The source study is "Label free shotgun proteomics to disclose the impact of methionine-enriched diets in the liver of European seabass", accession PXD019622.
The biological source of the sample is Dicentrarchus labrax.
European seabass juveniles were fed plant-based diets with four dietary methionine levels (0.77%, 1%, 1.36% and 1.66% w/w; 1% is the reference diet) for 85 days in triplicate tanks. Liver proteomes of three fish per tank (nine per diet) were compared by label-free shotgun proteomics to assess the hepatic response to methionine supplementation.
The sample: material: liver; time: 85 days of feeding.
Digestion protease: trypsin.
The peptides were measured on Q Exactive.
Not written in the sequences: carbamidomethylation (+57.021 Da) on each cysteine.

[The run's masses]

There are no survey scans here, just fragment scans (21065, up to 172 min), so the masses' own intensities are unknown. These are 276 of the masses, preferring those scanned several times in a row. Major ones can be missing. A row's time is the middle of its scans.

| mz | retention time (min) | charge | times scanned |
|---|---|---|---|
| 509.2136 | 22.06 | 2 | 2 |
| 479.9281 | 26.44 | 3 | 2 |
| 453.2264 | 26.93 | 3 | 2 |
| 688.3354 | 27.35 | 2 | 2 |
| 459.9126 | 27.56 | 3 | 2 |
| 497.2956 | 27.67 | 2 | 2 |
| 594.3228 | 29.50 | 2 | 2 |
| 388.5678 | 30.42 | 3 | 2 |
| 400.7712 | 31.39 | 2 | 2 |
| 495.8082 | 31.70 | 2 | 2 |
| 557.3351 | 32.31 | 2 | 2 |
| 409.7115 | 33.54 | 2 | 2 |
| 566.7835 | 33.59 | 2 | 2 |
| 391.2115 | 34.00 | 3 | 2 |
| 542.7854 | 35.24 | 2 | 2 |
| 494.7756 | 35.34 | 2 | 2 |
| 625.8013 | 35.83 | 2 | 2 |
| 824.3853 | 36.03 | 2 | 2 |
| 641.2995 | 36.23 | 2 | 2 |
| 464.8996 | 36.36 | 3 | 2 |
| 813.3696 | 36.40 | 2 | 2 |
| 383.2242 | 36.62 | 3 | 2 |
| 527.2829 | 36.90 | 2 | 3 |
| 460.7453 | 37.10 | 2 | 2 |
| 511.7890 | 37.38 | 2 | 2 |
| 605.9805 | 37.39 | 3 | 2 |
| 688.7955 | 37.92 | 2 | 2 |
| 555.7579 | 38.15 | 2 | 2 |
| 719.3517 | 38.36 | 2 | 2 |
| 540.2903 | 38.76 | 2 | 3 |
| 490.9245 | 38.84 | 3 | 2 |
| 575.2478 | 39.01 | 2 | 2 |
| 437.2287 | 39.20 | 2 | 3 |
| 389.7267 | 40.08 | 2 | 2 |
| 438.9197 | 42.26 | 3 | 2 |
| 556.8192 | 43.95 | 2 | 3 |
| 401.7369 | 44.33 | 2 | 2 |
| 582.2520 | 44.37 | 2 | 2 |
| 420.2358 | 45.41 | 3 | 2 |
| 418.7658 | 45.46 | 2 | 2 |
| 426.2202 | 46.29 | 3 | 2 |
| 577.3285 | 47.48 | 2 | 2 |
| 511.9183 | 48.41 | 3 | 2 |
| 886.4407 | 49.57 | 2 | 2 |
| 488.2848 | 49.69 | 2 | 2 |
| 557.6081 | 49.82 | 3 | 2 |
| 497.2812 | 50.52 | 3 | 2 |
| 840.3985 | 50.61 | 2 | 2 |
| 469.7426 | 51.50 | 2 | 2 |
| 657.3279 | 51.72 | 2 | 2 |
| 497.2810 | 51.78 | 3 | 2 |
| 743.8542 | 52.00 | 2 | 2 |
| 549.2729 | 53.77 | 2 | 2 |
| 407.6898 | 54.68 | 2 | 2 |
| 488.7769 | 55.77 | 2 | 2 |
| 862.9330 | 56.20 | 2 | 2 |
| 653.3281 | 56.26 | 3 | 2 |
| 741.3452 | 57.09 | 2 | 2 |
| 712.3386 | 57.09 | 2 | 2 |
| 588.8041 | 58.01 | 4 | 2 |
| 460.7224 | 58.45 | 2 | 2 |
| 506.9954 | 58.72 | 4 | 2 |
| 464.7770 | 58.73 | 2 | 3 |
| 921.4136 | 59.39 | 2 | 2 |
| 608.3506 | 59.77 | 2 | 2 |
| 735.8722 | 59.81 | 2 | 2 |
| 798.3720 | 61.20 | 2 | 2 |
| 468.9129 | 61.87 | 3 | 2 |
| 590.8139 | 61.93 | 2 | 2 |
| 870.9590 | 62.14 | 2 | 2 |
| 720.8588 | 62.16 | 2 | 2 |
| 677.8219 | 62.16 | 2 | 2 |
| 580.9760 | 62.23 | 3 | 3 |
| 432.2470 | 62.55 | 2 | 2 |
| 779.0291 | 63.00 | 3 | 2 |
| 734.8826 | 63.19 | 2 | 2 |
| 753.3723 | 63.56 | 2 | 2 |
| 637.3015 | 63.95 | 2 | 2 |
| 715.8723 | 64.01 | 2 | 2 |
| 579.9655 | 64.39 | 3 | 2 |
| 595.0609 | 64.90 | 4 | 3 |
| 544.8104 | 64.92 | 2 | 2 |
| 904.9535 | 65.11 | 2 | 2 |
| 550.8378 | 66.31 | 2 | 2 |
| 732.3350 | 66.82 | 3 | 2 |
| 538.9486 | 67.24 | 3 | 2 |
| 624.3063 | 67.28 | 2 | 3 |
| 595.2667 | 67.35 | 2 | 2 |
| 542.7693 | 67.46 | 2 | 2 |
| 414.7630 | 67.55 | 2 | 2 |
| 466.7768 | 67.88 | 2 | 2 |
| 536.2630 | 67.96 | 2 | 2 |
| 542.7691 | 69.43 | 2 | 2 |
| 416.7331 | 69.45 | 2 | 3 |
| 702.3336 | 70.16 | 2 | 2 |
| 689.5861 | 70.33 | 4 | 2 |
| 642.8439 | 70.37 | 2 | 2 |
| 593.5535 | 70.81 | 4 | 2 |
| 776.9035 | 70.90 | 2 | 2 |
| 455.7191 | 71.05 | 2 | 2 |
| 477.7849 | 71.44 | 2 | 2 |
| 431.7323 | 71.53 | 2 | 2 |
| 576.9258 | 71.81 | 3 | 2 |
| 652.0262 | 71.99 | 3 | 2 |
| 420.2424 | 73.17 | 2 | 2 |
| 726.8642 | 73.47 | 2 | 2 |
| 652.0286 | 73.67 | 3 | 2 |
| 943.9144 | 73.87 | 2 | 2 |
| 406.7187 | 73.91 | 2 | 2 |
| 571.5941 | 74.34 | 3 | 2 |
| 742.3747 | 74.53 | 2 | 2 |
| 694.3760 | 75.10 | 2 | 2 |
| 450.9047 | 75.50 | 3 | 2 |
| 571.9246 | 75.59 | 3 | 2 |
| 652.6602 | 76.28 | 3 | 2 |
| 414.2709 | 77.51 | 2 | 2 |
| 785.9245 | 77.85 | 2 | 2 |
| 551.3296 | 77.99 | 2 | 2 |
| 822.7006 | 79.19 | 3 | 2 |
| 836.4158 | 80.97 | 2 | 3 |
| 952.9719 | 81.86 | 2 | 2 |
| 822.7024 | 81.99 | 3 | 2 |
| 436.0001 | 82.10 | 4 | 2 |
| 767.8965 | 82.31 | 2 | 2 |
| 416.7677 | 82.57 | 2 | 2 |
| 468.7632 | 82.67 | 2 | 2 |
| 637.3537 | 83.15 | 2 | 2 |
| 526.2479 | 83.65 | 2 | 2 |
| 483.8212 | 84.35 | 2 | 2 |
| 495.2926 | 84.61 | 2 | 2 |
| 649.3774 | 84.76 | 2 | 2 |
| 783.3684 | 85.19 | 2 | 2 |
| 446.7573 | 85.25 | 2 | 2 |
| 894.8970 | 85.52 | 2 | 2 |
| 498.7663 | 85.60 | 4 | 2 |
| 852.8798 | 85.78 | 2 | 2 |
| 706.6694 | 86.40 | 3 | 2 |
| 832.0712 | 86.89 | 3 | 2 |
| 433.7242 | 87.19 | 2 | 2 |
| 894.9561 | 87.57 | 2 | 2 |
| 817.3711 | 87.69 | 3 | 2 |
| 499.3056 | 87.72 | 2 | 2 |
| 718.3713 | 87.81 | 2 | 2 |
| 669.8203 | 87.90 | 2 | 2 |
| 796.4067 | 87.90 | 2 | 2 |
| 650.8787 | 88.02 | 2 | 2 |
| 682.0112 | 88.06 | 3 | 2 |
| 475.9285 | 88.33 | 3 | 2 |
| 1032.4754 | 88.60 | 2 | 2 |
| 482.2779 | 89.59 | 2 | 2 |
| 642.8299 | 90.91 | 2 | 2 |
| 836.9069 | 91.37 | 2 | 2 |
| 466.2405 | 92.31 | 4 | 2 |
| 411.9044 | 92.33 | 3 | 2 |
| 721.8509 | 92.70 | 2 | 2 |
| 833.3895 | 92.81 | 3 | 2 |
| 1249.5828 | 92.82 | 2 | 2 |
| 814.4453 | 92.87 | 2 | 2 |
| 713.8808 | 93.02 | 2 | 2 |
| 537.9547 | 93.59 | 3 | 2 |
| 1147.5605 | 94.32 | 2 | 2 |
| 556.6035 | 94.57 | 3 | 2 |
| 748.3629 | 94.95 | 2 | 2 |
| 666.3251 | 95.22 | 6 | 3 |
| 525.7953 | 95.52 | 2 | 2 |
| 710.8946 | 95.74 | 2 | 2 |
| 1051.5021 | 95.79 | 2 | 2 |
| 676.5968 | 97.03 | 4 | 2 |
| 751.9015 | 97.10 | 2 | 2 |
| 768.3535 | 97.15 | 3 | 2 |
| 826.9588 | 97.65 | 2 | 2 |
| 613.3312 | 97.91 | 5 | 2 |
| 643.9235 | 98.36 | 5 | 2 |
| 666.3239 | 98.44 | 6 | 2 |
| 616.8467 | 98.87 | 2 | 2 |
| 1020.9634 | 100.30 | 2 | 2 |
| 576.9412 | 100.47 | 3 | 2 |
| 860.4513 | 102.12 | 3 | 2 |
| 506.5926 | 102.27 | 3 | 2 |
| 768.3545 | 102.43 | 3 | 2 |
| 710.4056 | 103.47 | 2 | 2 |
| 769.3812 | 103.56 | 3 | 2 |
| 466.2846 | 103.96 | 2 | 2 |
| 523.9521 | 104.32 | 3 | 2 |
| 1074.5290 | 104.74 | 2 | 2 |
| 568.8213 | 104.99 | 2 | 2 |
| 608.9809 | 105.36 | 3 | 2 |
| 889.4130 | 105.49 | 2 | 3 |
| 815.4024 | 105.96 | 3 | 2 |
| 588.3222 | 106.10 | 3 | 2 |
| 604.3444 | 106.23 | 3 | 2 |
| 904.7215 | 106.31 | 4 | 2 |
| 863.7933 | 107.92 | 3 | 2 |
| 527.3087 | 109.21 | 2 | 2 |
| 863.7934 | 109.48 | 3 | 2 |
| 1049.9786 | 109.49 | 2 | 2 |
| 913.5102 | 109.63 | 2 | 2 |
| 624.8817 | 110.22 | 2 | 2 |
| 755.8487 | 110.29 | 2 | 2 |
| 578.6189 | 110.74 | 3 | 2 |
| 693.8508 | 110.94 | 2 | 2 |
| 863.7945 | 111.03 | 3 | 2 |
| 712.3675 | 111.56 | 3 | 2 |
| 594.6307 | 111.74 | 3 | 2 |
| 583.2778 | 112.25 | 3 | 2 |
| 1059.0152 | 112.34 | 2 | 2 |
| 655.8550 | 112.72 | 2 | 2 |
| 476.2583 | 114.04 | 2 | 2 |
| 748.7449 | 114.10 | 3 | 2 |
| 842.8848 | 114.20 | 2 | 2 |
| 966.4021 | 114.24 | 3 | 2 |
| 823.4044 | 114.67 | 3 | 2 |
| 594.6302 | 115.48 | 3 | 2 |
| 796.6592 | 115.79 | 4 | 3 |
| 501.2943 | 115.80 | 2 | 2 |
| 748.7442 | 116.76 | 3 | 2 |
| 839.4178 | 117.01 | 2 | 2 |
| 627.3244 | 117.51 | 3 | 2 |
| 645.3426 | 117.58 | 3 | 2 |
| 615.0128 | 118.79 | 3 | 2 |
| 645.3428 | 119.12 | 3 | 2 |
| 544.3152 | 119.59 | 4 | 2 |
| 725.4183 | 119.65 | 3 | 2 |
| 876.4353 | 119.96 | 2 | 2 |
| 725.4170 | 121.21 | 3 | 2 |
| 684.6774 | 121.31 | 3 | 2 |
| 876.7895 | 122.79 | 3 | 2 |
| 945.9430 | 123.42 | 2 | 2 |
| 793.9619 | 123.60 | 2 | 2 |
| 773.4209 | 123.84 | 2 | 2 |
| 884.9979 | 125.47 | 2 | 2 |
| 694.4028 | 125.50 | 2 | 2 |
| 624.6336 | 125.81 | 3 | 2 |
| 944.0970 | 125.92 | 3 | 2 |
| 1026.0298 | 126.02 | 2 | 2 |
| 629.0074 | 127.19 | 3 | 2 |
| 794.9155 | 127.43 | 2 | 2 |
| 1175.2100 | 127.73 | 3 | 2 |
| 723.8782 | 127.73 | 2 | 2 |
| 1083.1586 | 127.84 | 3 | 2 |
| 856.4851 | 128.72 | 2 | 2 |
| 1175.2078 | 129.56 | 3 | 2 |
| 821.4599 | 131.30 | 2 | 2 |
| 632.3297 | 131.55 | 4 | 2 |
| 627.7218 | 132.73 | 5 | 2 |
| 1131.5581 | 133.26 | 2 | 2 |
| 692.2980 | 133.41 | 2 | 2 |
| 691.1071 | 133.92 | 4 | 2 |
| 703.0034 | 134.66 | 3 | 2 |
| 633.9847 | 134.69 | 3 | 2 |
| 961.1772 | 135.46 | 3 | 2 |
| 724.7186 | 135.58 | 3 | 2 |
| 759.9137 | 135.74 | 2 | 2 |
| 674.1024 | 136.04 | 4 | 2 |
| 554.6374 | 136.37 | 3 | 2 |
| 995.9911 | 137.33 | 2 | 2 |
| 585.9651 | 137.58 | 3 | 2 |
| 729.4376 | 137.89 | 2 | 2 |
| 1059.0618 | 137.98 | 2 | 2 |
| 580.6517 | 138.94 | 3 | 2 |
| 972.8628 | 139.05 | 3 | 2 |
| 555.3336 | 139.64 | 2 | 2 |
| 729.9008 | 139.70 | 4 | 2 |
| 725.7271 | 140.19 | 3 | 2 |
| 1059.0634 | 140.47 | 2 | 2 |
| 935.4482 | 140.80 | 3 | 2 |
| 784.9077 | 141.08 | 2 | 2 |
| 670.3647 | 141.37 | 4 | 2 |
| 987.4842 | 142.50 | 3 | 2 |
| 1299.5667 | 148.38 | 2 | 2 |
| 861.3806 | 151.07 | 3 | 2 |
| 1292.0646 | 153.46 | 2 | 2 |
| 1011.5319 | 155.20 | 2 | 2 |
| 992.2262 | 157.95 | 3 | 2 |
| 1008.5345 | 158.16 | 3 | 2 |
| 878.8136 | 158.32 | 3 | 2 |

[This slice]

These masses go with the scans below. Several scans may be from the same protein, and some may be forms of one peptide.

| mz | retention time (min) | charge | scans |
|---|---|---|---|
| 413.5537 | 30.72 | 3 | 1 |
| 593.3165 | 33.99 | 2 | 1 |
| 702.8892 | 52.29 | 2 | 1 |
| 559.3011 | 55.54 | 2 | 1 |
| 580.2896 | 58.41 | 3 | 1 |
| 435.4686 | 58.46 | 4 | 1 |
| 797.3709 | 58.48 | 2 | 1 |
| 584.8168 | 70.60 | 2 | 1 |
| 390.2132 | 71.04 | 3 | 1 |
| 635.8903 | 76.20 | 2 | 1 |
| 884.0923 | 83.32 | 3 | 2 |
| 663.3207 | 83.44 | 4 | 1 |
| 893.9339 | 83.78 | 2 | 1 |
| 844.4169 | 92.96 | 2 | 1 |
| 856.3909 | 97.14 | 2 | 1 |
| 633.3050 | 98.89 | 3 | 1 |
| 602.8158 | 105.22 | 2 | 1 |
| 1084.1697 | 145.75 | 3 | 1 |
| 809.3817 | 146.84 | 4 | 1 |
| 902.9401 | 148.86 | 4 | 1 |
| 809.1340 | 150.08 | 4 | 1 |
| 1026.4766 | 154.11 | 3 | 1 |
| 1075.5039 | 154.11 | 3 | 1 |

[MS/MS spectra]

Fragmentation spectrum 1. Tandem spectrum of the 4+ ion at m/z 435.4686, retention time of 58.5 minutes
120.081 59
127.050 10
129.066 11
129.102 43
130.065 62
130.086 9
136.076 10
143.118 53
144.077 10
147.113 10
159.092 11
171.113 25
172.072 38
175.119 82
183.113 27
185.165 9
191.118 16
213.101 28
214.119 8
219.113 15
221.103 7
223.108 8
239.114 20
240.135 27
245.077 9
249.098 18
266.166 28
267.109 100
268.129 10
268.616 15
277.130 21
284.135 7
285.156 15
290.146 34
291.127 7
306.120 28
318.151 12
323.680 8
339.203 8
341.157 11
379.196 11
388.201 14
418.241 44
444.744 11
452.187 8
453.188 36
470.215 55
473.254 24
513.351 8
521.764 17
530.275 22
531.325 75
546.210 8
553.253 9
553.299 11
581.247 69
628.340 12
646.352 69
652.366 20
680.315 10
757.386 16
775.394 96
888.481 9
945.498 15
Interpreted peaks: y(1) +R = 175.119, y(2) +D = 290.146, y(3) +K = 418.241, y(4) +L = 531.325, y(4)++ = 266.166, y(5) +D = 646.352, y(5)++ = 323.680, y(6) +E = 775.394, y(6)++ = 388.201, y(7) +L = 888.481, y(7)++ = 444.744, y(8) +G = 945.498, y(8)++ = 473.254, y(9)++ +N = 530.275, b(2) +HE = 267.109, b(3) +W = 453.188, b(4) +Q = 581.247, b(4)++ = 291.127, b(5) +V = 680.315, y(5)-H2O = 628.340, y(6)-H2O = 757.386, y(6)-H2O++ = 379.196, y(9)-NH3++ = 521.764, b(2)-H2O = 249.098, a(2) = 239.114, a(4) = 553.253, int(GL-CO) = 143.118, int(NG-CO) = 144.077, int(GL) = 171.113, int(NG) = 172.072, int(VN) = 214.119, int(ED) = 245.077, int(NGL) = 285.156, imm W = 159.092
Putative peptide: HEWQVNGLEDLKDR 0.99
Protein: Cofilin 1 (cfl1, A0A8C4HUB3)

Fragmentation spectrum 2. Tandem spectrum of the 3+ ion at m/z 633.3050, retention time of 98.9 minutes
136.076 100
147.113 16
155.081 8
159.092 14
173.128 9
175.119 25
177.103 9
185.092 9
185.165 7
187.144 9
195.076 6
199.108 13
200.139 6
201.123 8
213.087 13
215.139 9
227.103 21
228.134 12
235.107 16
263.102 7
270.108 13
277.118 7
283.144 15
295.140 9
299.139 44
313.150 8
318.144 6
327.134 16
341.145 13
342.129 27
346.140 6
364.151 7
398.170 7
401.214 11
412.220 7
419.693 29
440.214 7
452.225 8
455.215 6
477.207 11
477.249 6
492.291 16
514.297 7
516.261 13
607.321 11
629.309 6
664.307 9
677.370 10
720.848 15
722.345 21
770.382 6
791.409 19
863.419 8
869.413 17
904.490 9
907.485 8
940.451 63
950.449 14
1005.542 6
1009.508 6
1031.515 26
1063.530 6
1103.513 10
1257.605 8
Interpreted peaks: y(1) +R = 175.119, y(3) +PE = 401.214, y(8) = 1031.515, y(8)++ = 516.261, y(10) +PE = 1257.605, y(10)++ = 629.309, y(11)++ +W = 722.345, b(2) +DP = 213.087, b(3) +E = 342.129, b(4) +L = 455.215, y(12)-NH3++ = 770.382, b(2)-H2O = 195.076, a(2) = 185.092, imm W = 159.092
Putative peptide: DPELWPEPEEFKPER 0.99
Protein: unspecific monooxygenase (LOC127355583, A0A8C4GZF9)

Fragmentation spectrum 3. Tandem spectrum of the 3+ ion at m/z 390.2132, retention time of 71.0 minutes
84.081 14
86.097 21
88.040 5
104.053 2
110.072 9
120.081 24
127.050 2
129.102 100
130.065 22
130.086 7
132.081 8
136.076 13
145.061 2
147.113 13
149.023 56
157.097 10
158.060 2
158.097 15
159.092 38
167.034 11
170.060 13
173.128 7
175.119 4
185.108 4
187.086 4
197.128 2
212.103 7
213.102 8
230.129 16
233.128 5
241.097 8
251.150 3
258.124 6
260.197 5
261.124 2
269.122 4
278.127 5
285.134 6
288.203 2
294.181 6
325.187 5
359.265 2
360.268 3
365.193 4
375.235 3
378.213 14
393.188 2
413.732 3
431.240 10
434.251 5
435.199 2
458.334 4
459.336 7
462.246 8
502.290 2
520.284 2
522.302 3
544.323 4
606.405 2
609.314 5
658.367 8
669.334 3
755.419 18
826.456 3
Interpreted peaks: y(1) +K = 147.113, y(2) +F = 294.181, y(3) +H = 431.240, y(4) +L = 544.323, y(5) +N = 658.367, y(6) +P = 755.419, y(6)++ = 378.213, y(7) +A = 826.456, y(7)++ = 413.732, b(2) +GV = 157.097, y(1)-NH3 = 130.086, a(2) = 129.102, int(PN) = 212.103, int(WA-CO) = 230.129, int(LH) = 251.150, int(WA) = 258.124, int(HF) = 285.134, int(PNL) = 325.187, int(NLH) = 365.193, int(PNLH) = 462.246, int(PNLHF) = 609.314, imm K-NH3 = 84.081, imm L/I = 86.097, imm H = 110.072, imm F = 120.081, imm W = 159.092
Putative peptide: GVWAPNLHFK 0.99
Protein: Fatty acid synthase (A0A8C4H7B7)

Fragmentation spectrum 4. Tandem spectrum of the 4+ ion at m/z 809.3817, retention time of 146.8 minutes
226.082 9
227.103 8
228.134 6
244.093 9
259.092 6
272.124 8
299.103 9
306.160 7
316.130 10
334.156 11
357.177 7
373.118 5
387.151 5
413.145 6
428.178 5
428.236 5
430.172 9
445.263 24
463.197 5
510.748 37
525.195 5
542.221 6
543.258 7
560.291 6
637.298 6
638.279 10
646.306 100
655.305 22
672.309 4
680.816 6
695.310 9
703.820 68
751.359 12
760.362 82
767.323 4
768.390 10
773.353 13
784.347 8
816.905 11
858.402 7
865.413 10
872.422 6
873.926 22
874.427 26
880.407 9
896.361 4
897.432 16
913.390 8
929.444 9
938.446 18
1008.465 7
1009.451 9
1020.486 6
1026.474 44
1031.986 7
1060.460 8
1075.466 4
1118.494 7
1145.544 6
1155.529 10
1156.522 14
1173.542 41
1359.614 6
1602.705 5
Interpreted peaks: y(3) +NRR = 445.263, y(4) +D = 560.291, y(8) = 1020.486, y(8)++ = 510.748, y(11)++ +GVD = 646.306, y(12)++ +N(deam) = 703.820, y(13)++ +L = 760.362, y(14)++ +L = 816.905, y(15)++ +N = 873.926, y(16)++ +E = 938.446, b(6) = 655.305, b(7) +L = 768.390, b(8) +E = 897.432, b(9) +E = 1026.474, b(10) +F = 1173.542, b(11) +W = 1359.614, b(13) +EN = 1602.705, y(3)-NH3 = 428.236, y(4)-NH3 = 543.258, y(5)-NH3 = 672.309, y(6)-NH3 = 773.353, y(7)-NH3 = 872.422, y(9)-NH3 = 1118.494, y(12)-NH3++ = 695.310, y(15)-NH3++ = 865.413, y(16)-H2O++ = 929.444, b(6)-H2O = 637.298, b(6)-NH3 = 638.279, b(7)-NH3 = 751.359, b(8)-NH3 = 880.407, b(9)-H2O = 1008.465, b(9)-NH3 = 1009.451, b(10)-H2O = 1155.529, b(10)-NH3 = 1156.522, a(10) = 1145.544, int(EN-H2O) = 226.082, int(PE) = 227.103, int(NL) = 228.134, int(EN) = 244.093, int(EE) = 259.092, int(N(deam)GV) = 272.124, int(FW-CO) = 306.160, int(WE) = 316.130, int(FW) = 334.156, int(NLE) = 357.177, int(N(deam)GVD) = 387.151, int(PESN) = 428.178, int(WEN) = 430.172, int(EFW) = 463.197, int(PESNN) = 542.221, y(15)++ isotope = 874.427
Putative peptide: LPESNNLEEFWENLLN(deam)GVDMVTEDNRR 0.95 or PLESNNLEEFWENLLN(deam)GVDMVTEDNRR 0.05
The order of two neighbouring residues is in doubt.
Protein: Fatty acid synthase (A0A8C4H7B7)

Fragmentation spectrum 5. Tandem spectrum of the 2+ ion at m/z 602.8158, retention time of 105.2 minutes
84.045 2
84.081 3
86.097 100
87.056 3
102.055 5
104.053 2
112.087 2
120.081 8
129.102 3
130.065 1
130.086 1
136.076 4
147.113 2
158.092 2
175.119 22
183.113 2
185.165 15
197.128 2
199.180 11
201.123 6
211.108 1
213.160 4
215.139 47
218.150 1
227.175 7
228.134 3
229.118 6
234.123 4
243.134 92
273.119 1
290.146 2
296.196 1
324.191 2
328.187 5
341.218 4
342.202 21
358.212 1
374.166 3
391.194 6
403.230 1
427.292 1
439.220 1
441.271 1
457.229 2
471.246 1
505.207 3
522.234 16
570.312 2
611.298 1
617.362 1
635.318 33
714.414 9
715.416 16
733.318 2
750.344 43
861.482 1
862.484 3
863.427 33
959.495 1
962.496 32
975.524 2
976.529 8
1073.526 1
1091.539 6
Interpreted peaks: y(1) +R = 175.119, y(2) +D = 290.146, y(3) +T = 391.194, y(4) +M = 522.234, y(5) +I = 635.318, y(6) +D = 750.344, y(7) +I = 863.427, y(8) +V = 962.496, y(9) +E = 1091.539, b(2) +IE = 243.134, b(3) +V = 342.202, b(5) +ID = 570.312, y(1)-NH3 = 158.092, y(2)-NH3 = 273.119, y(3)-NH3 = 374.166, y(4)-NH3 = 505.207, y(6)-NH3 = 733.318, y(9)-H2O = 1073.526, b(3)-H2O = 324.191, a(2) = 215.139, int(VI-CO) = 185.165, int(EV-CO) = 201.123, int(EV-H2O) = 211.108, int(VI) = 213.160, int(EV) = 229.118, int(VID) = 328.187, int(VIDI) = 441.271, int(EVID) = 457.229, imm E-H2O = 84.045, imm L/I = 86.097, imm E = 102.055, imm M = 104.053, imm R-NH3 = 112.087
Putative peptide: IEVIDIMTDR 0.99
Protein: RRM domain-containing protein (hnrnpa1b, A0A8C4GFK1)

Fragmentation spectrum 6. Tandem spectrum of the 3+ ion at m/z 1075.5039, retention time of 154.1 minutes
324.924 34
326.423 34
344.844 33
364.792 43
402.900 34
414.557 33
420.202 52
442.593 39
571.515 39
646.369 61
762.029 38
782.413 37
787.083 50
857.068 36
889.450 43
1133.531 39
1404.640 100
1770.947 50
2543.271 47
Interpreted peaks: y(4) = 420.202, y(6) +LL = 646.369, y(9) +GAD = 889.450, y(11) +DE = 1133.531, y(14) +GDV = 1404.640
Putative peptide: NTESLFEELSSAGNDLIGDVDEGADLLGMGR 0.60 or something else 0.40
Protein: a variant or close relative of C-Jun-amino-terminal kinase-interacting protein 4 (spag9a, A0A8C4P0T2), if the peptide is right

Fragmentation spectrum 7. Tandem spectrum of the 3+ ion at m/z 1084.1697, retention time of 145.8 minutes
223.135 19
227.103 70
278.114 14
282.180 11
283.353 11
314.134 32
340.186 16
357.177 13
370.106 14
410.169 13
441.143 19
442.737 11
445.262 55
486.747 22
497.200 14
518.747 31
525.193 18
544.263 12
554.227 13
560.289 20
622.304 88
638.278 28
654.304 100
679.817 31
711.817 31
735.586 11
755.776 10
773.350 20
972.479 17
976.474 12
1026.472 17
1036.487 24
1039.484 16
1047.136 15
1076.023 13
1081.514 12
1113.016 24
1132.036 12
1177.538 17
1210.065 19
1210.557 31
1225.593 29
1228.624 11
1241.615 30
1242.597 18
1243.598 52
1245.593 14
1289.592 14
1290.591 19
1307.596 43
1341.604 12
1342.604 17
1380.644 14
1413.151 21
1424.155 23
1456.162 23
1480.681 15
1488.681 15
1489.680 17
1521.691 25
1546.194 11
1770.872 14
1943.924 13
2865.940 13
Compared with scan 4, this peptide measures about 15.99 Da heavier. Shared peaks include that scan's b(9), y(3) and y(4). Moved by the same mass, divided by the ion's charge: scan 4's y(8) to 1036.487, y(8)++ to 518.747, y(11)++ to 654.304, y(12)++ to 711.817.
Interpreted peaks: y(3) +NRR = 445.262, y(3)++ = 223.135, y(4) +D = 560.289, y(8) = 1036.487, y(8)++ = 518.747, y(11) +GVD = 1307.596, y(11)++ = 654.304, y(12)++ +N(deam) = 711.817, y(17)++ = 1039.484, y(18)++ +F = 1113.016, y(19)++ +E = 1177.538, y(24)++ = 1456.162, b(3) +LPE = 340.186, b(9) = 1026.472, y(6)-NH3 = 773.350, y(8)-CH4SO = 972.479, y(8)-CH4SO++ = 486.747, y(11)-CH4SO = 1243.598, y(11)-H2O = 1289.592, y(11)-CH4SO++ = 622.304, y(12)-CH4SO++ = 679.817, y(24)-CH4SO++ = 1424.155, b(6)-NH3 = 638.278, b(11)-H2O = 1341.604, b(11)-NH3 = 1342.604, int(PES) = 314.134, int(NLE) = 357.177, y(11)-H2O isotope = 1290.591
Putative peptide: LPESNNLEEFWENLLN(deam)GVDM(ox)VTEDNRR 0.90
Protein: Fatty acid synthase (A0A8C4H7B7)

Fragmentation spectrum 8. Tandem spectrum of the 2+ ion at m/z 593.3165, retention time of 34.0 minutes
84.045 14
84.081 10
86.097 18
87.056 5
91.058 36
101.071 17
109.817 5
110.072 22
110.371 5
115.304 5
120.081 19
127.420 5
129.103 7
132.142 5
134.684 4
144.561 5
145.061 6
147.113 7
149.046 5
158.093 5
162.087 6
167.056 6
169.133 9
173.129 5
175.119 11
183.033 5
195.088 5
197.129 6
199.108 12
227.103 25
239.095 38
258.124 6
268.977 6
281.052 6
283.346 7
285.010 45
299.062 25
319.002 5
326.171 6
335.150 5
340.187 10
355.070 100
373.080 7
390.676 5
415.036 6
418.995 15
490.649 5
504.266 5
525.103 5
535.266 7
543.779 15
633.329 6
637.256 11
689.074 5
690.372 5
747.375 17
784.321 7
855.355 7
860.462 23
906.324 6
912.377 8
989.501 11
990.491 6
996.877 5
Interpreted peaks: y(1) +R = 175.119, y(6) = 633.329, y(7) +N = 747.375, y(8) +L = 860.462, y(9) +E = 989.501, y(10)++ +P = 543.779, b(2) +VP = 197.129, b(3) +E = 326.171, y(1)-NH3 = 158.093, y(10)-NH3++ = 535.266, a(2) = 169.133, imm E-H2O = 84.045, imm L/I = 86.097, imm N = 87.056
Putative peptide: VPELNATNATR 0.99
Protein: FAST kinase domain-containing protein 4 (tbrg4, A0A8C4EQQ4)

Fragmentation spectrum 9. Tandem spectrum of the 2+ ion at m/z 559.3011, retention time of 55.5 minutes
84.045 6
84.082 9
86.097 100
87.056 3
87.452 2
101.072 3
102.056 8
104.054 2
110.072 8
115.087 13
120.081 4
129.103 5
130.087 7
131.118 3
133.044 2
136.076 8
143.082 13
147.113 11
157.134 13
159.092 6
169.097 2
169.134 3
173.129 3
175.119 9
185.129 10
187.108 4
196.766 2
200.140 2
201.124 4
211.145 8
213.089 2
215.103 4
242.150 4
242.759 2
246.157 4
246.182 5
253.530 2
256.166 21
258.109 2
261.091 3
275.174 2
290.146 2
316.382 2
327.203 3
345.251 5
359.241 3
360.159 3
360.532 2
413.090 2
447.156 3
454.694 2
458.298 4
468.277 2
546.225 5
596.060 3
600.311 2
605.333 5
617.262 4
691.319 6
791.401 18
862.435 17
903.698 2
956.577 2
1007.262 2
Interpreted peaks: y(1) +K = 147.113, y(2) +V = 246.182, y(3) +V = 345.251, y(5) +ME = 605.333, y(7) +GE = 791.401, y(8) +A = 862.435, b(2) +AA = 143.082, b(3) +L = 256.166, b(4) +A = 327.203, y(1)-H2O = 129.103, y(1)-NH3 = 130.087, a(2) = 115.087, int(AL-CO) = 157.134, int(AL) = 185.129, int(LAG) = 242.150, int(AGE) = 258.109, int(EM) = 261.091, int(MEV) = 360.159, int(GEME) = 447.156, imm E-H2O = 84.045, imm K-NH3 = 84.082, imm L/I = 86.097, imm E = 102.056, imm M = 104.054
Putative peptide: AALAGEMEVVK 0.99
Protein: Cell division cycle 5-like protein (A0A8C4HFS6)

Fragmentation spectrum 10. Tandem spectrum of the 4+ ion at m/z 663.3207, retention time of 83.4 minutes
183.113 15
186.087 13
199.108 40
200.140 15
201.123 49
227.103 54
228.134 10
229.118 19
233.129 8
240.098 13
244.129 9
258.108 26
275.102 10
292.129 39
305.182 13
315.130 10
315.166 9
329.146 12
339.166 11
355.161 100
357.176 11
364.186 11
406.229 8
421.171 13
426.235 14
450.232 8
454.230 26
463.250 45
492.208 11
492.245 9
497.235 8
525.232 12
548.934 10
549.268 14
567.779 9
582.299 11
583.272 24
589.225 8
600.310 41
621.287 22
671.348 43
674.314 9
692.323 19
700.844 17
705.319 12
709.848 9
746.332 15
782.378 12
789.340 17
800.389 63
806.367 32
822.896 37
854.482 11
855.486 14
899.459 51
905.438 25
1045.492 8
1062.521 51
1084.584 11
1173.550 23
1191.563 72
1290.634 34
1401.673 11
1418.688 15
Interpreted peaks: y(3) +GTK = 305.182, y(4) +T = 406.229, y(5) +G = 463.250, y(6) +H = 600.310, y(7) +A = 671.348, y(8) +E = 800.389, y(9) +V = 899.459, y(9)++ = 450.232, y(10) +Y = 1062.521, y(11) +E = 1191.563, y(12) +V = 1290.634, y(13) +Q = 1418.688, y(13)++ = 709.848, y(15)++ +PE = 822.896, y(15)+++ = 548.934, b(2) +SL = 201.123, b(3) +Y = 364.186, b(4) +Q = 492.245, b(5) +E = 621.287, b(6) +A = 692.323, b(7) +N = 806.367, b(8) +V = 905.438, b(21)++ = 1173.550, y(6)-H2O = 582.299, y(8)-H2O = 782.378, y(10)-NH3 = 1045.492, y(13)-NH3 = 1401.673, y(13)-H2O++ = 700.844, b(2)-H2O = 183.113, b(6)-H2O = 674.314, b(7)-NH3 = 789.340, int(AN) = 186.087, int(TP) = 199.108, int(QV-CO) = 200.140, int(PE) = 227.103, int(QV) = 228.134, int(VE) = 229.118, int(QE-H2O) = 240.098, int(QE) = 258.108, int(YQ) = 292.129, int(EAN) = 315.130, int(NVT) = 315.166, int(QEA) = 329.146, int(EQV-H2O) = 339.166, int(PEQ) = 355.161, int(EQV) = 357.176, int(YQE) = 421.171, int(PEQV) = 454.230, int(YQEA) = 492.208, int(PEQVE) = 583.272, int(PEQVEY) = 746.332, y(15)+++ isotope = 549.268
Putative peptide: SLYQEANVTPEQVEYVEAHGTGTK 0.99
Protein: Fatty acid synthase (A0A8C4H7B7)

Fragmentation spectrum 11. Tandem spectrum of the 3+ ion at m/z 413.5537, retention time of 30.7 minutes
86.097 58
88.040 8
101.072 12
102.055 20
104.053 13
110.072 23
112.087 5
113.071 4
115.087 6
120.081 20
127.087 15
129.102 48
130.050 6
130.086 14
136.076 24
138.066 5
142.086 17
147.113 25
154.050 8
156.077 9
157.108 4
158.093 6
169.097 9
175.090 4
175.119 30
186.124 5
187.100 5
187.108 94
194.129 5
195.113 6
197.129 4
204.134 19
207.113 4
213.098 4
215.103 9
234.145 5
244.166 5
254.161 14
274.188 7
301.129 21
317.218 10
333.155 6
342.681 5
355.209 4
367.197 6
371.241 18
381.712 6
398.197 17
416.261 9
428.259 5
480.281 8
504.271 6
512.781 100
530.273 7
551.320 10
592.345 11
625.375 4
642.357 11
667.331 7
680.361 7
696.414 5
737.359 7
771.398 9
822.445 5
Interpreted peaks: y(1) +R = 175.119, y(3) +QL = 416.261, y(5) +PE = 642.357, y(6) +E = 771.398, y(8)++ +PR = 512.781, b(2) +DV = 215.103, y(1)-H2O = 157.108, y(1)-NH3 = 158.093, y(8)-NH3++ = 504.271, a(1) = 88.040, a(2) = 187.108, int(PREPEQ) = 737.359, imm L/I = 86.097, imm Q = 101.072, imm E = 102.055, imm R-NH3 = 112.087
Putative peptide: DVPREPEQLR 0.95
Protein: RRM domain-containing protein (hnrnpa1b, A0A8C4GFK1)
Looks chimeric with: MKETAEAYLGK (3+), giving y(1) = 147.113, y(2) = 204.134, y(3) = 317.218, y(4) = 480.281, y(5) = 551.320, y(6) = 680.361

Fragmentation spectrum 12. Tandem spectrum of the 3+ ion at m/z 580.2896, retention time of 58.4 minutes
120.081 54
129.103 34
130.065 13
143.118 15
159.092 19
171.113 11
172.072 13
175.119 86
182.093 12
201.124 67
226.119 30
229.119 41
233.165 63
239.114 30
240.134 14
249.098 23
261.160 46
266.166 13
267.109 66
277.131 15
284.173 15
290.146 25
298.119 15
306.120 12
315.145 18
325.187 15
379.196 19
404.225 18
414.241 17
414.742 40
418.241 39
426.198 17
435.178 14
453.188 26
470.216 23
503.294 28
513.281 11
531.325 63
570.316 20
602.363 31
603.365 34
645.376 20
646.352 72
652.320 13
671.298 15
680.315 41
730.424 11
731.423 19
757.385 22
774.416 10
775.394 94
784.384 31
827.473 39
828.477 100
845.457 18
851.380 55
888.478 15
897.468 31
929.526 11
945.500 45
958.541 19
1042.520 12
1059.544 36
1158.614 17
Same neutral mass as scan 1, at another charge and at about the same time. Recurring here: that scan's y(2), y(3), y(4), y(4)++, y(5), y(6), y(7) and y(8).
Interpreted peaks: y(1) +R = 175.119, y(2) +D = 290.146, y(3) +K = 418.241, y(4) +L = 531.325, y(4)++ = 266.166, y(5) +D = 646.352, y(6) +E = 775.394, y(7) +L = 888.478, y(8) +G = 945.500, y(9) +N = 1059.544, y(10) +V = 1158.614, b(2) +HE = 267.109, b(3) +W = 453.188, b(5) +QV = 680.315, b(7) +NG = 851.380, b(7)++ = 426.198, y(6)-H2O = 757.385, y(6)-H2O++ = 379.196, y(9)-NH3 = 1042.520, b(2)-H2O = 249.098, b(3)-H2O = 435.178, a(2) = 239.114, a(5) = 652.320, int(GL-CO) = 143.118, int(GL) = 171.113, int(NG) = 172.072, int(DL-CO) = 201.124, int(DL) = 229.119, int(WQ) = 315.145, imm W = 159.092
Putative peptide: HEWQVNGLEDLKDR 0.99
Protein: Cofilin 1 (cfl1, A0A8C4HUB3)

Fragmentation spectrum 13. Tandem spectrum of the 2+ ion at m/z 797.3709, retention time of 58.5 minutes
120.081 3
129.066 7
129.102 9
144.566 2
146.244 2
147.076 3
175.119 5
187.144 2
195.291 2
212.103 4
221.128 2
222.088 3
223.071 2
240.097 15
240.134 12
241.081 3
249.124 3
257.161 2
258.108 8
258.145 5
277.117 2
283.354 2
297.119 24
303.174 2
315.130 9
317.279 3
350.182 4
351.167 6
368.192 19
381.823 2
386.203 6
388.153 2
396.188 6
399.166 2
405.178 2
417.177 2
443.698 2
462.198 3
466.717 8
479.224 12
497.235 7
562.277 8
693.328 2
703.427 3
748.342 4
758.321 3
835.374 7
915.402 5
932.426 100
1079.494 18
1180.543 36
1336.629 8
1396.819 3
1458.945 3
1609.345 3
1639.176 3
Interpreted peaks: y(1) +R = 175.119, y(4) +MQQ = 562.277, y(6) +GE = 748.342, y(7) +S = 835.374, y(8) +P = 932.426, y(8)++ = 466.717, y(9) +F = 1079.494, y(10) +T = 1180.543, y(12) +GV = 1336.629, b(2) +EQ = 258.108, b(3) +G = 315.130, y(8)-NH3 = 915.402, b(2)-H2O = 240.097, b(2)-NH3 = 241.081, b(3)-H2O = 297.119, b(4)-H2O = 396.188, b(5)-H2O = 497.235, int(TF-CO) = 221.128, int(GVT-H2O) = 240.134, int(TF) = 249.124, int(GVT) = 258.145, int(QGVT) = 386.203, imm F = 120.081
Putative peptide: EQGVTFPSGEMQQR 0.99
Protein: a variant or close relative of Fatty acid synthase (A0A8C4H7B7)

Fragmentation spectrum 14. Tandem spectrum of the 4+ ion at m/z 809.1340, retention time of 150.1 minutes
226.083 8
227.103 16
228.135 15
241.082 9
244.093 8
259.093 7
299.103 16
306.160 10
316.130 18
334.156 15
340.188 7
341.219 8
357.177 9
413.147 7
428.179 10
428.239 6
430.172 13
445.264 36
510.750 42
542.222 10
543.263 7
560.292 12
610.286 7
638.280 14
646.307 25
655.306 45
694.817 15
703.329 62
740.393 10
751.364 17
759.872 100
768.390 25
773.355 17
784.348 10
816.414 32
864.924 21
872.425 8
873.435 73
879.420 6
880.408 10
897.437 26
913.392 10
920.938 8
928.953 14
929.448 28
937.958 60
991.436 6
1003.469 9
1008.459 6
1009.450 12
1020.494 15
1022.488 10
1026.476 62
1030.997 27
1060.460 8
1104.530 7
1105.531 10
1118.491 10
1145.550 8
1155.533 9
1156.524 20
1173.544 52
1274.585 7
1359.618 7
Relative to scan 4, this peptide measures about 0.99 Da lighter. Recurring here: that scan's b(9), b(10), b(11), y(3), y(4), y(8), y(8)++ and y(11)++. Moved by the same mass, divided by the ion's charge: that scan's y(12)++ to 703.329, y(13)++ to 759.872, y(14)++ to 816.414, y(15)++ to 873.435, y(16)++ to 937.958.
Interpreted peaks: y(3) +NRR = 445.264, y(4) +D = 560.292, y(8) = 1020.494, y(8)++ = 510.750, y(11)++ +GVD = 646.307, y(12)++ +N = 703.329, y(13)++ +L = 759.872, y(14)++ +L = 816.414, y(15)++ +N = 873.435, y(16)++ +E = 937.958, y(17)++ +W = 1030.997, y(18)++ +F = 1104.530, y(25)+++ = 1008.459, b(3) +LPE = 340.188, b(6) +SNN = 655.306, b(7) +L = 768.390, b(8) +E = 897.437, b(9) +E = 1026.476, b(10) +F = 1173.544, b(11) +W = 1359.618, y(3)-NH3 = 428.239, y(4)-NH3 = 543.263, y(6)-NH3 = 773.355, y(7)-NH3 = 872.425, y(8)-NH3 = 1003.469, y(9)-NH3 = 1118.491, y(11)-NH3 = 1274.585, y(12)-NH3++ = 694.817, y(15)-NH3++ = 864.924, y(16)-H2O++ = 928.953, y(16)-NH3++ = 929.448, y(17)-NH3++ = 1022.488, b(6)-NH3 = 638.280, b(7)-NH3 = 751.364, b(8)-H2O = 879.420, b(8)-NH3 = 880.408, b(9)-NH3 = 1009.450, b(10)-H2O = 1155.533, b(10)-NH3 = 1156.524, a(7) = 740.393, a(10) = 1145.550, int(EN-H2O) = 226.083, int(PE) = 227.103, int(NL) = 228.135, int(EE-H2O) = 241.082, int(EN) = 244.093, int(EE) = 259.093, int(FW-CO) = 306.160, int(WE) = 316.130, int(FW) = 334.156, int(NLL) = 341.219, int(NLE) = 357.177, int(PESN) = 428.179, int(WEN) = 430.172, int(PESNN) = 542.222
Putative peptide: LPESNNLEEFWENLLNGVDMVTEDNRR 0.90 or PLESNNLEEFWENLLNGVDMVTEDNRR 0.10
The order of two neighbouring residues is in doubt.
Protein: Fatty acid synthase (A0A8C4H7B7)

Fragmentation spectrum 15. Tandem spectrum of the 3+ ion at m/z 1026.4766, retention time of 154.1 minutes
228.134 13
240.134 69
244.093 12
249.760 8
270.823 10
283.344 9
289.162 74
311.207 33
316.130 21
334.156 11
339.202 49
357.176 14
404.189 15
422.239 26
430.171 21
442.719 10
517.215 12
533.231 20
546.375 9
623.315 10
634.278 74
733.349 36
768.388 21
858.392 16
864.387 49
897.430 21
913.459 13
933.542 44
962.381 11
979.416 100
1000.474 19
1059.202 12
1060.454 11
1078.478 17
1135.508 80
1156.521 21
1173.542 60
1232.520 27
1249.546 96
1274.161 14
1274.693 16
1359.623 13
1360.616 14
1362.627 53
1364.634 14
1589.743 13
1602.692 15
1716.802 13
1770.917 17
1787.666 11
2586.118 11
Relative to scan 14, this peptide measures about 156.10 Da lighter. The peaks in common include that scan's b(7), b(8), b(10) and b(11). Moved by the same mass: scan 14's y(3) to 289.162 (y(2) here), y(4) to 404.189 (y(3) here), y(8) to 864.387 (y(7) here).
Interpreted peaks: y(2) +NR = 289.162, y(3) +D = 404.189, y(4) +E = 533.231, y(5) +T = 634.278, y(6) +V = 733.349, y(7) +M = 864.387, y(8) +D = 979.416, y(9) +V = 1078.478, y(10) +G = 1135.508, y(11) +N = 1249.546, y(12) +L = 1362.627, y(14) +NL = 1589.743, b(7) = 768.388, b(8) +E = 897.430, b(10) +EF = 1173.542, b(11) +W = 1359.623, b(13) +EN = 1602.692, y(8)-NH3 = 962.381, y(11)-NH3 = 1232.520, y(23)-H2O++ = 1360.616, b(10)-NH3 = 1156.521, int(NL) = 228.134, int(EN) = 244.093, int(WE) = 316.130, int(FW) = 334.156, int(NLE) = 357.176, int(WEN) = 430.171
Putative peptide: LPESNNLEEFWENLLNGVDMVTEDNR 0.99
Protein: Fatty acid synthase (A0A8C4H7B7)

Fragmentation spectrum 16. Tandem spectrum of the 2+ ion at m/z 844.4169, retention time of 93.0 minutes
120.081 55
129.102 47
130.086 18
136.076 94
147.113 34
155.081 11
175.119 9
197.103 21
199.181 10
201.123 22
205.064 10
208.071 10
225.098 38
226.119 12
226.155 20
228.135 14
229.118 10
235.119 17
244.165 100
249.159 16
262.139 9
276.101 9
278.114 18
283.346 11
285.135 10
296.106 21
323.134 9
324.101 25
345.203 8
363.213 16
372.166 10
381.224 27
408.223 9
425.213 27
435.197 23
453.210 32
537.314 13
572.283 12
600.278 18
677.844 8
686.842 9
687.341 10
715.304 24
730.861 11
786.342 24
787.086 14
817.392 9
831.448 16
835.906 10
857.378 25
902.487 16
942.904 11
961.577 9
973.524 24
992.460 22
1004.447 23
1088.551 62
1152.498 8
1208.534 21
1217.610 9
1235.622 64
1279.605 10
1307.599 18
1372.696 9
Interpreted peaks: y(1) +K = 147.113, y(2) +P = 244.165, y(3) +H = 381.224, y(5) +GV = 537.314, y(7) +FF = 831.448, y(8) +A = 902.487, y(9) +A = 973.524, y(10) +D = 1088.551, y(11) +F = 1235.622, y(12)++ +H = 686.842, b(2) +DI = 229.118, b(4) +SH = 453.210, b(5) +F = 600.278, b(6) +D = 715.304, b(7) +A = 786.342, b(8) +A = 857.378, b(9) +F = 1004.447, b(11) +FG = 1208.534, b(12) +V = 1307.599, y(1)-H2O = 129.102, y(1)-NH3 = 130.086, y(2)-H2O = 226.155, y(3)-H2O = 363.213, y(11)-H2O = 1217.610, y(12)-H2O++ = 677.844, b(4)-H2O = 435.197, a(2) = 201.123, a(4) = 425.213, a(5) = 572.283, a(12) = 1279.605, precursor-NH3++ = 835.906, int(SH-CO) = 197.103, int(SH) = 225.098, int(HP) = 235.119, int(HF) = 285.135, int(SHF) = 372.166, imm F = 120.081, y(12)++ isotope = 687.341
Putative peptide: DISHFDAAFFGVHPK 0.99
Protein: Fatty acid synthase (A0A8C4H7B7)

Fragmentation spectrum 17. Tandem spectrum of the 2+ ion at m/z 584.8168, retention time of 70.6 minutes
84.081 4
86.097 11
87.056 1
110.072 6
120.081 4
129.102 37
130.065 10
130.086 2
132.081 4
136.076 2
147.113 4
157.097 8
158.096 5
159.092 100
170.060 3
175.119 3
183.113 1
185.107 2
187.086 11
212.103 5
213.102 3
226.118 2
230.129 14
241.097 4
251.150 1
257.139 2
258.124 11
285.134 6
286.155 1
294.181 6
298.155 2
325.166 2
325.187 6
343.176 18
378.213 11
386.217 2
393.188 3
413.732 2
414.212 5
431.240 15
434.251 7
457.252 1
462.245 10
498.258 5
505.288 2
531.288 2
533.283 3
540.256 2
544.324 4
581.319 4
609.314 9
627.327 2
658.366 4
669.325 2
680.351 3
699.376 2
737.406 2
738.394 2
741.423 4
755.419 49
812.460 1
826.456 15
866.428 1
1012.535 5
Same neutral mass as scan 3, at another charge and at about the same time. The peaks in common include scan 3's y(2), y(3), y(4), y(5), y(6), y(6)++, y(7) and y(7)++.
Interpreted peaks: y(1) +K = 147.113, y(2) +F = 294.181, y(3) +H = 431.240, y(4) +L = 544.324, y(5) +N = 658.366, y(6) +P = 755.419, y(6)++ = 378.213, y(7) +A = 826.456, y(7)++ = 413.732, y(8) +W = 1012.535, b(2) +GV = 157.097, b(3) +W = 343.176, b(4) +A = 414.212, b(7) +PNL = 738.394, y(1)-NH3 = 130.086, y(8)-NH3++ = 498.258, b(3)-H2O = 325.166, a(2) = 129.102, a(4) = 386.217, int(PN) = 212.103, int(WA-CO) = 230.129, int(LH) = 251.150, int(HF-CO) = 257.139, int(WA) = 258.124, int(HF) = 285.134, int(VW) = 286.155, int(PNL) = 325.187, int(PNLH) = 462.245, int(PNLHF) = 609.314, imm K-NH3 = 84.081, imm L/I = 86.097, imm N = 87.056, imm H = 110.072, imm F = 120.081, imm W = 159.092
Putative peptide: GVWAPNLHFK 0.99
Protein: Fatty acid synthase (A0A8C4H7B7)

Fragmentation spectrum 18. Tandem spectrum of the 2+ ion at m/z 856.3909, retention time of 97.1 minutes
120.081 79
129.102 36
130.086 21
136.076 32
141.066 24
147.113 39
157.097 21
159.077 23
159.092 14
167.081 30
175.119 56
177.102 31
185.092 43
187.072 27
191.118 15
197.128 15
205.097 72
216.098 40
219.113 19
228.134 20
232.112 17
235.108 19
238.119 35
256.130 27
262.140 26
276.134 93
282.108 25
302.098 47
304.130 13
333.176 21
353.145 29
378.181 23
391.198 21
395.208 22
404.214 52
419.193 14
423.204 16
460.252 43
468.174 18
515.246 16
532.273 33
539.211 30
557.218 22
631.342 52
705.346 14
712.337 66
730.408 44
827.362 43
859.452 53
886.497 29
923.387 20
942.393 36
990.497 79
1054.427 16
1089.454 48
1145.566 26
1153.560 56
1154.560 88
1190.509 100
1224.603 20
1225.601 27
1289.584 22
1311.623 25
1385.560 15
Interpreted peaks: y(1) +R = 175.119, y(4) +AVD = 460.252, y(6) +HD = 712.337, y(7) +D = 827.362, y(8) +D = 942.393, y(9) +F = 1089.454, y(10) +T = 1190.509, y(11) +V = 1289.584, b(2) +GF = 205.097, b(3) +A = 276.134, b(4) +F = 423.204, a(2) = 177.102, a(4) = 395.208, imm F = 120.081
Putative peptide: GFAFVTFDDHDAVDR 0.99
Protein: RRM domain-containing protein (hnrnpa1b, A0A8C4GFK1)

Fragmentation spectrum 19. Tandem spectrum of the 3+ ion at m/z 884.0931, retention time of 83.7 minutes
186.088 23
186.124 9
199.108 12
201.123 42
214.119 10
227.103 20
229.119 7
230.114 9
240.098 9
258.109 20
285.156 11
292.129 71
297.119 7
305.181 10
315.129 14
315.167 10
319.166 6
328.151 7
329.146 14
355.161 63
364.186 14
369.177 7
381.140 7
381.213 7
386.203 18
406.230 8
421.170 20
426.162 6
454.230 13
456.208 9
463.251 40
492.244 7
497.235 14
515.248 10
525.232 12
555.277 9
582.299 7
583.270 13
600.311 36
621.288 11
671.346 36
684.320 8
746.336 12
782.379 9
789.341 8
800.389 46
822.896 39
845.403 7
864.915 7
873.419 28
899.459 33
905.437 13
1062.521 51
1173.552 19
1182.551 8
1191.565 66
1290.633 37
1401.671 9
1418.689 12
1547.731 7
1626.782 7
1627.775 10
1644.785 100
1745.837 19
The same neutral mass as scan 10, in a different charge state and at about the same time. Shared peaks include scan 10's y(7), y(8), y(9), y(10), y(11), y(12), y(13) and y(15)++.
Interpreted peaks: y(3) +GTK = 305.181, y(4) +T = 406.230, y(5) +G = 463.251, y(6) +H = 600.311, y(7) +A = 671.346, y(8) +E = 800.389, y(9) +V = 899.459, y(10) +Y = 1062.521, y(11) +E = 1191.565, y(12) +V = 1290.633, y(13) +Q = 1418.689, y(14) +E = 1547.731, y(15) +P = 1644.785, y(15)++ = 822.896, y(16) +T = 1745.837, y(16)++ = 873.419, b(2) +SL = 201.123, b(3) +Y = 364.186, b(4) +Q = 492.244, b(5) +E = 621.288, b(8) +ANV = 905.437, b(21)++ = 1173.552, y(6)-H2O = 582.299, y(8)-H2O = 782.379, y(13)-NH3 = 1401.671, y(15)-H2O = 1626.782, y(16)-NH3++ = 864.915, b(7)-NH3 = 789.341, int(AN) = 186.088, int(NV-CO) = 186.124, int(TP) = 199.108, int(NV) = 214.119, int(PE) = 227.103, int(VE) = 229.119, int(QE-CO) = 230.114, int(QE-H2O) = 240.098, int(QE) = 258.109, int(ANV) = 285.156, int(YQ) = 292.129, int(EAN-H2O) = 297.119, int(EAN) = 315.129, int(NVT) = 315.167, int(TPE) = 328.151, int(QEA) = 329.146, int(PEQ) = 355.161, int(ANVT) = 386.203, int(YQE) = 421.170, int(PEQV) = 454.230, int(TPEQ) = 456.208, int(PEQVE) = 583.270, int(PEQVEY) = 746.336, y(15)-H2O isotope = 1627.775
Putative peptide: SLYQEANVTPEQVEYVEAHGTGTK 0.99
Protein: Fatty acid synthase (A0A8C4H7B7)

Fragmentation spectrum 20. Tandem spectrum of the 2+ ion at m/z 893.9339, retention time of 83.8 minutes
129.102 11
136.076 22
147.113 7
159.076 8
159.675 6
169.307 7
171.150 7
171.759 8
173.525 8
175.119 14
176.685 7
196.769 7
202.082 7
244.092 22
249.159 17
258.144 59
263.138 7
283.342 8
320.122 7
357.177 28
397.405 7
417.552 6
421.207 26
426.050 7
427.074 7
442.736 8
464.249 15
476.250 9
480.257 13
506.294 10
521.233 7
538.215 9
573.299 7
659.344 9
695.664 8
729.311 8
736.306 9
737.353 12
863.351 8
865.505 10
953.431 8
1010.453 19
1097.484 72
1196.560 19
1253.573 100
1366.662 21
Interpreted peaks: y(1) +R = 175.119, y(4) +AFS = 480.257, y(7) +AGE = 737.353, y(9) +SE = 953.431, y(10) +G = 1010.453, y(11) +S = 1097.484, y(12) +V = 1196.560, y(13) +G = 1253.573, y(14) +I = 1366.662, b(2) +TG = 159.076, b(3) +V = 258.144, b(4) +Y = 421.207, b(6)-H2O = 573.299, int(VY) = 263.138, imm Y = 136.076
Putative peptide: TGVYIGVSGSEAGEAFSR 0.99
Protein: Fatty acid synthase (A0A8C4H7B7)

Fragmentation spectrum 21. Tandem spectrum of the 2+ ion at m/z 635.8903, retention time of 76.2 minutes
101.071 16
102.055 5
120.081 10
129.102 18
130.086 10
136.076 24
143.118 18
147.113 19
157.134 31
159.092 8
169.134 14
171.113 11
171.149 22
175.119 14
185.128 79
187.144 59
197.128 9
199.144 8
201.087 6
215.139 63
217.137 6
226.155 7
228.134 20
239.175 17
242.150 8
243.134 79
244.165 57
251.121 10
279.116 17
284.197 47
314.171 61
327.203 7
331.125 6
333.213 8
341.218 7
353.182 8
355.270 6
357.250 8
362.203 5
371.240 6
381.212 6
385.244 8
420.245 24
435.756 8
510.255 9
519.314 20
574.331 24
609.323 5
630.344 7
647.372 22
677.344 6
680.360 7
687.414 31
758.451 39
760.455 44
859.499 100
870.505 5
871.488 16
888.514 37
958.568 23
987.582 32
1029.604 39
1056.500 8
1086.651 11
Interpreted peaks: y(1) +K = 147.113, y(3) +SV = 333.213, y(4) +S = 420.245, y(5) +V = 519.314, y(6) +Q = 647.372, y(7) +L = 760.455, y(8) +Q = 888.514, y(9) +V = 987.582, y(10) +V = 1086.651, b(2) +LA = 185.128, b(3) +V = 284.197, y(1)-H2O = 129.102, y(1)-NH3 = 130.086, y(6)-NH3 = 630.344, y(8)-H2O = 870.505, y(8)-NH3 = 871.488, y(8)-H2O++ = 435.756, a(2) = 157.134, int(VVQ) = 327.203, int(VQL) = 341.218, imm Q = 101.071
Putative peptide: LAVVQLQVSSVK 0.99
Protein: omega-amidase (A0A8P4GG50)
Looks chimeric with: LEAVTAINTAIR (2+), giving y(1) = 175.119, b(2) = 243.134, b(3) = 314.171, y(5) = 574.331, y(6) = 687.414, y(7) = 758.451, y(8) = 859.499, y(9) = 958.568, y(10) = 1029.604

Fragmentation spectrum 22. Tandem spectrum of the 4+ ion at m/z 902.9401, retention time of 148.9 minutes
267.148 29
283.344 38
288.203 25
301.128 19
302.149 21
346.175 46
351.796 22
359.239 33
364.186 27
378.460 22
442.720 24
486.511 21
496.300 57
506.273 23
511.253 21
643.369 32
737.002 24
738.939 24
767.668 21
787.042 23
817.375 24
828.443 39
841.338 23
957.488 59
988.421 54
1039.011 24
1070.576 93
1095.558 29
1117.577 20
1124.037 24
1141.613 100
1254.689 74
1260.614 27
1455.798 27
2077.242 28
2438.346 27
Interpreted peaks: y(2) +IR = 288.203, y(3) +A = 359.239, y(4) +H = 496.300, y(5) +F = 643.369, y(7) +NA = 828.443, y(8) +E = 957.488, y(9) +L = 1070.576, y(10) +A = 1141.613, y(11) +L = 1254.689, b(3) +LSY = 364.186, b(4) +F = 511.253, b(3)-H2O = 346.175
Putative peptide: LSYFFDFSGPSTAIDTACSSSLLALENAFHAIR 0.90
Protein: Fatty acid synthase (A0A8C4H7B7)

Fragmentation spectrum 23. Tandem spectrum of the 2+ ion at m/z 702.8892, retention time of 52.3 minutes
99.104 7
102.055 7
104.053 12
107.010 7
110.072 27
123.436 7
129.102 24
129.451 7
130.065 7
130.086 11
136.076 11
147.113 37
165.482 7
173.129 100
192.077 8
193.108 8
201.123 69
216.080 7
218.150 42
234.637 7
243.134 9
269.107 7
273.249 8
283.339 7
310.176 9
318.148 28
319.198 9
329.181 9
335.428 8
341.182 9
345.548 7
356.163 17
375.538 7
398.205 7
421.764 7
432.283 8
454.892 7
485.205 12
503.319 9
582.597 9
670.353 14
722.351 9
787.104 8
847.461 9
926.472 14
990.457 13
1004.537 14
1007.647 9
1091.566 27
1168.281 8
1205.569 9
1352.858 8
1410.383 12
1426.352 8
Interpreted peaks: y(1) +K = 147.113, y(2) +A = 218.150, y(3) +T = 319.198, y(4) +L = 432.283, y(5) +A = 503.319, y(10) = 1004.537, y(11) +S = 1091.566, b(2) +SI = 201.123, y(1)-H2O = 129.102, y(1)-NH3 = 130.086, a(2) = 173.129
Putative peptide: SIISGTNTQALTAK 0.99
Protein: Rho GTPase-activating protein 17 (arhgap17a, A0A8C4GPL9)

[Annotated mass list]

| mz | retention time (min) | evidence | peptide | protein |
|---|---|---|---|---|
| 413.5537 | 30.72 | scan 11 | DVPREPEQLR | hnrnpa1b |
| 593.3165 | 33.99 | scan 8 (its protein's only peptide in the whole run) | VPELNATNATR | tbrg4 (rests on one peptide) |
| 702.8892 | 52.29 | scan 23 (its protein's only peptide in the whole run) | SIISGTNTQALTAK | arhgap17a (rests on one peptide) |
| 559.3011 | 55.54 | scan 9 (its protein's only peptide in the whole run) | AALAGEMEVVK | Cell division cycle 5-like protein (A0A8C4HFS6) (rests on one peptide) |
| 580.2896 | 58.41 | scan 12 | HEWQVNGLEDLKDR | cfl1 |
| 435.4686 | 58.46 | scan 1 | HEWQVNGLEDLKDR | cfl1 |
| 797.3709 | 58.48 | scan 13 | EQGVTFPSGEMQQR | a variant or close relative of Fatty acid synthase (A0A8C4H7B7) |
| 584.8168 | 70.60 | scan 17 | GVWAPNLHFK | Fatty acid synthase (A0A8C4H7B7) |
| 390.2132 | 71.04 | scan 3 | GVWAPNLHFK | Fatty acid synthase (A0A8C4H7B7) |
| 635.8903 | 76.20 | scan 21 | LAVVQLQVSSVK | omega-amidase (A0A8P4GG50) |
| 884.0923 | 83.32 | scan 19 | SLYQEANVTPEQVEYVEAHGTGTK | Fatty acid synthase (A0A8C4H7B7) |
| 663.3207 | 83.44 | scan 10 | SLYQEANVTPEQVEYVEAHGTGTK | Fatty acid synthase (A0A8C4H7B7) |
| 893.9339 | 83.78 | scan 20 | TGVYIGVSGSEAGEAFSR | Fatty acid synthase (A0A8C4H7B7) |
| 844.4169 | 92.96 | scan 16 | DISHFDAAFFGVHPK | Fatty acid synthase (A0A8C4H7B7) |
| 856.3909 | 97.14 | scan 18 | GFAFVTFDDHDAVDR | hnrnpa1b |
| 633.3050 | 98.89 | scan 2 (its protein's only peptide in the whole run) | DPELWPEPEEFKPER | unspecific monooxygenase (A0A8C4GZF9) (rests on one peptide) |
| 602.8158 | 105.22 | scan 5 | IEVIDIMTDR | hnrnpa1b |
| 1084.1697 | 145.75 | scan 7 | LPESNNLEEFWENLLN(deam)GVDM(ox)VTEDNRR | Fatty acid synthase (A0A8C4H7B7) |
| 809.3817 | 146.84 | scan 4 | LPESNNLEEFWENLLN(deam)GVDMVTEDNRR | Fatty acid synthase (A0A8C4H7B7) |
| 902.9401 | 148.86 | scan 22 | LSYFFDFSGPSTAIDTACSSSLLALENAFHAIR | Fatty acid synthase (A0A8C4H7B7) |
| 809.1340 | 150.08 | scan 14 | LPESNNLEEFWENLLNGVDMVTEDNRR | Fatty acid synthase (A0A8C4H7B7) |
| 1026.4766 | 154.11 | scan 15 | LPESNNLEEFWENLLNGVDMVTEDNR | Fatty acid synthase (A0A8C4H7B7) |
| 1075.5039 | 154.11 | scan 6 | NTESLFEELSSAGNDLIGDVDEGADLLGMGR (uncertain) | a variant or close relative of spag9a, if the peptide is right |

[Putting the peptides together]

- Scans 3, 4, 7, 10, 13, 14, 15, 16, 17, 19, 20 and 22: 8 peptides of Fatty acid synthase (A0A8C4H7B7) or of its close relatives.
- Scans 5, 11 and 18: 3 peptides of RRM domain-containing protein (hnrnpa1b, A0A8C4GFK1). These scans cover residues 4-13, 130-139 and 146-160 of its 345 residues.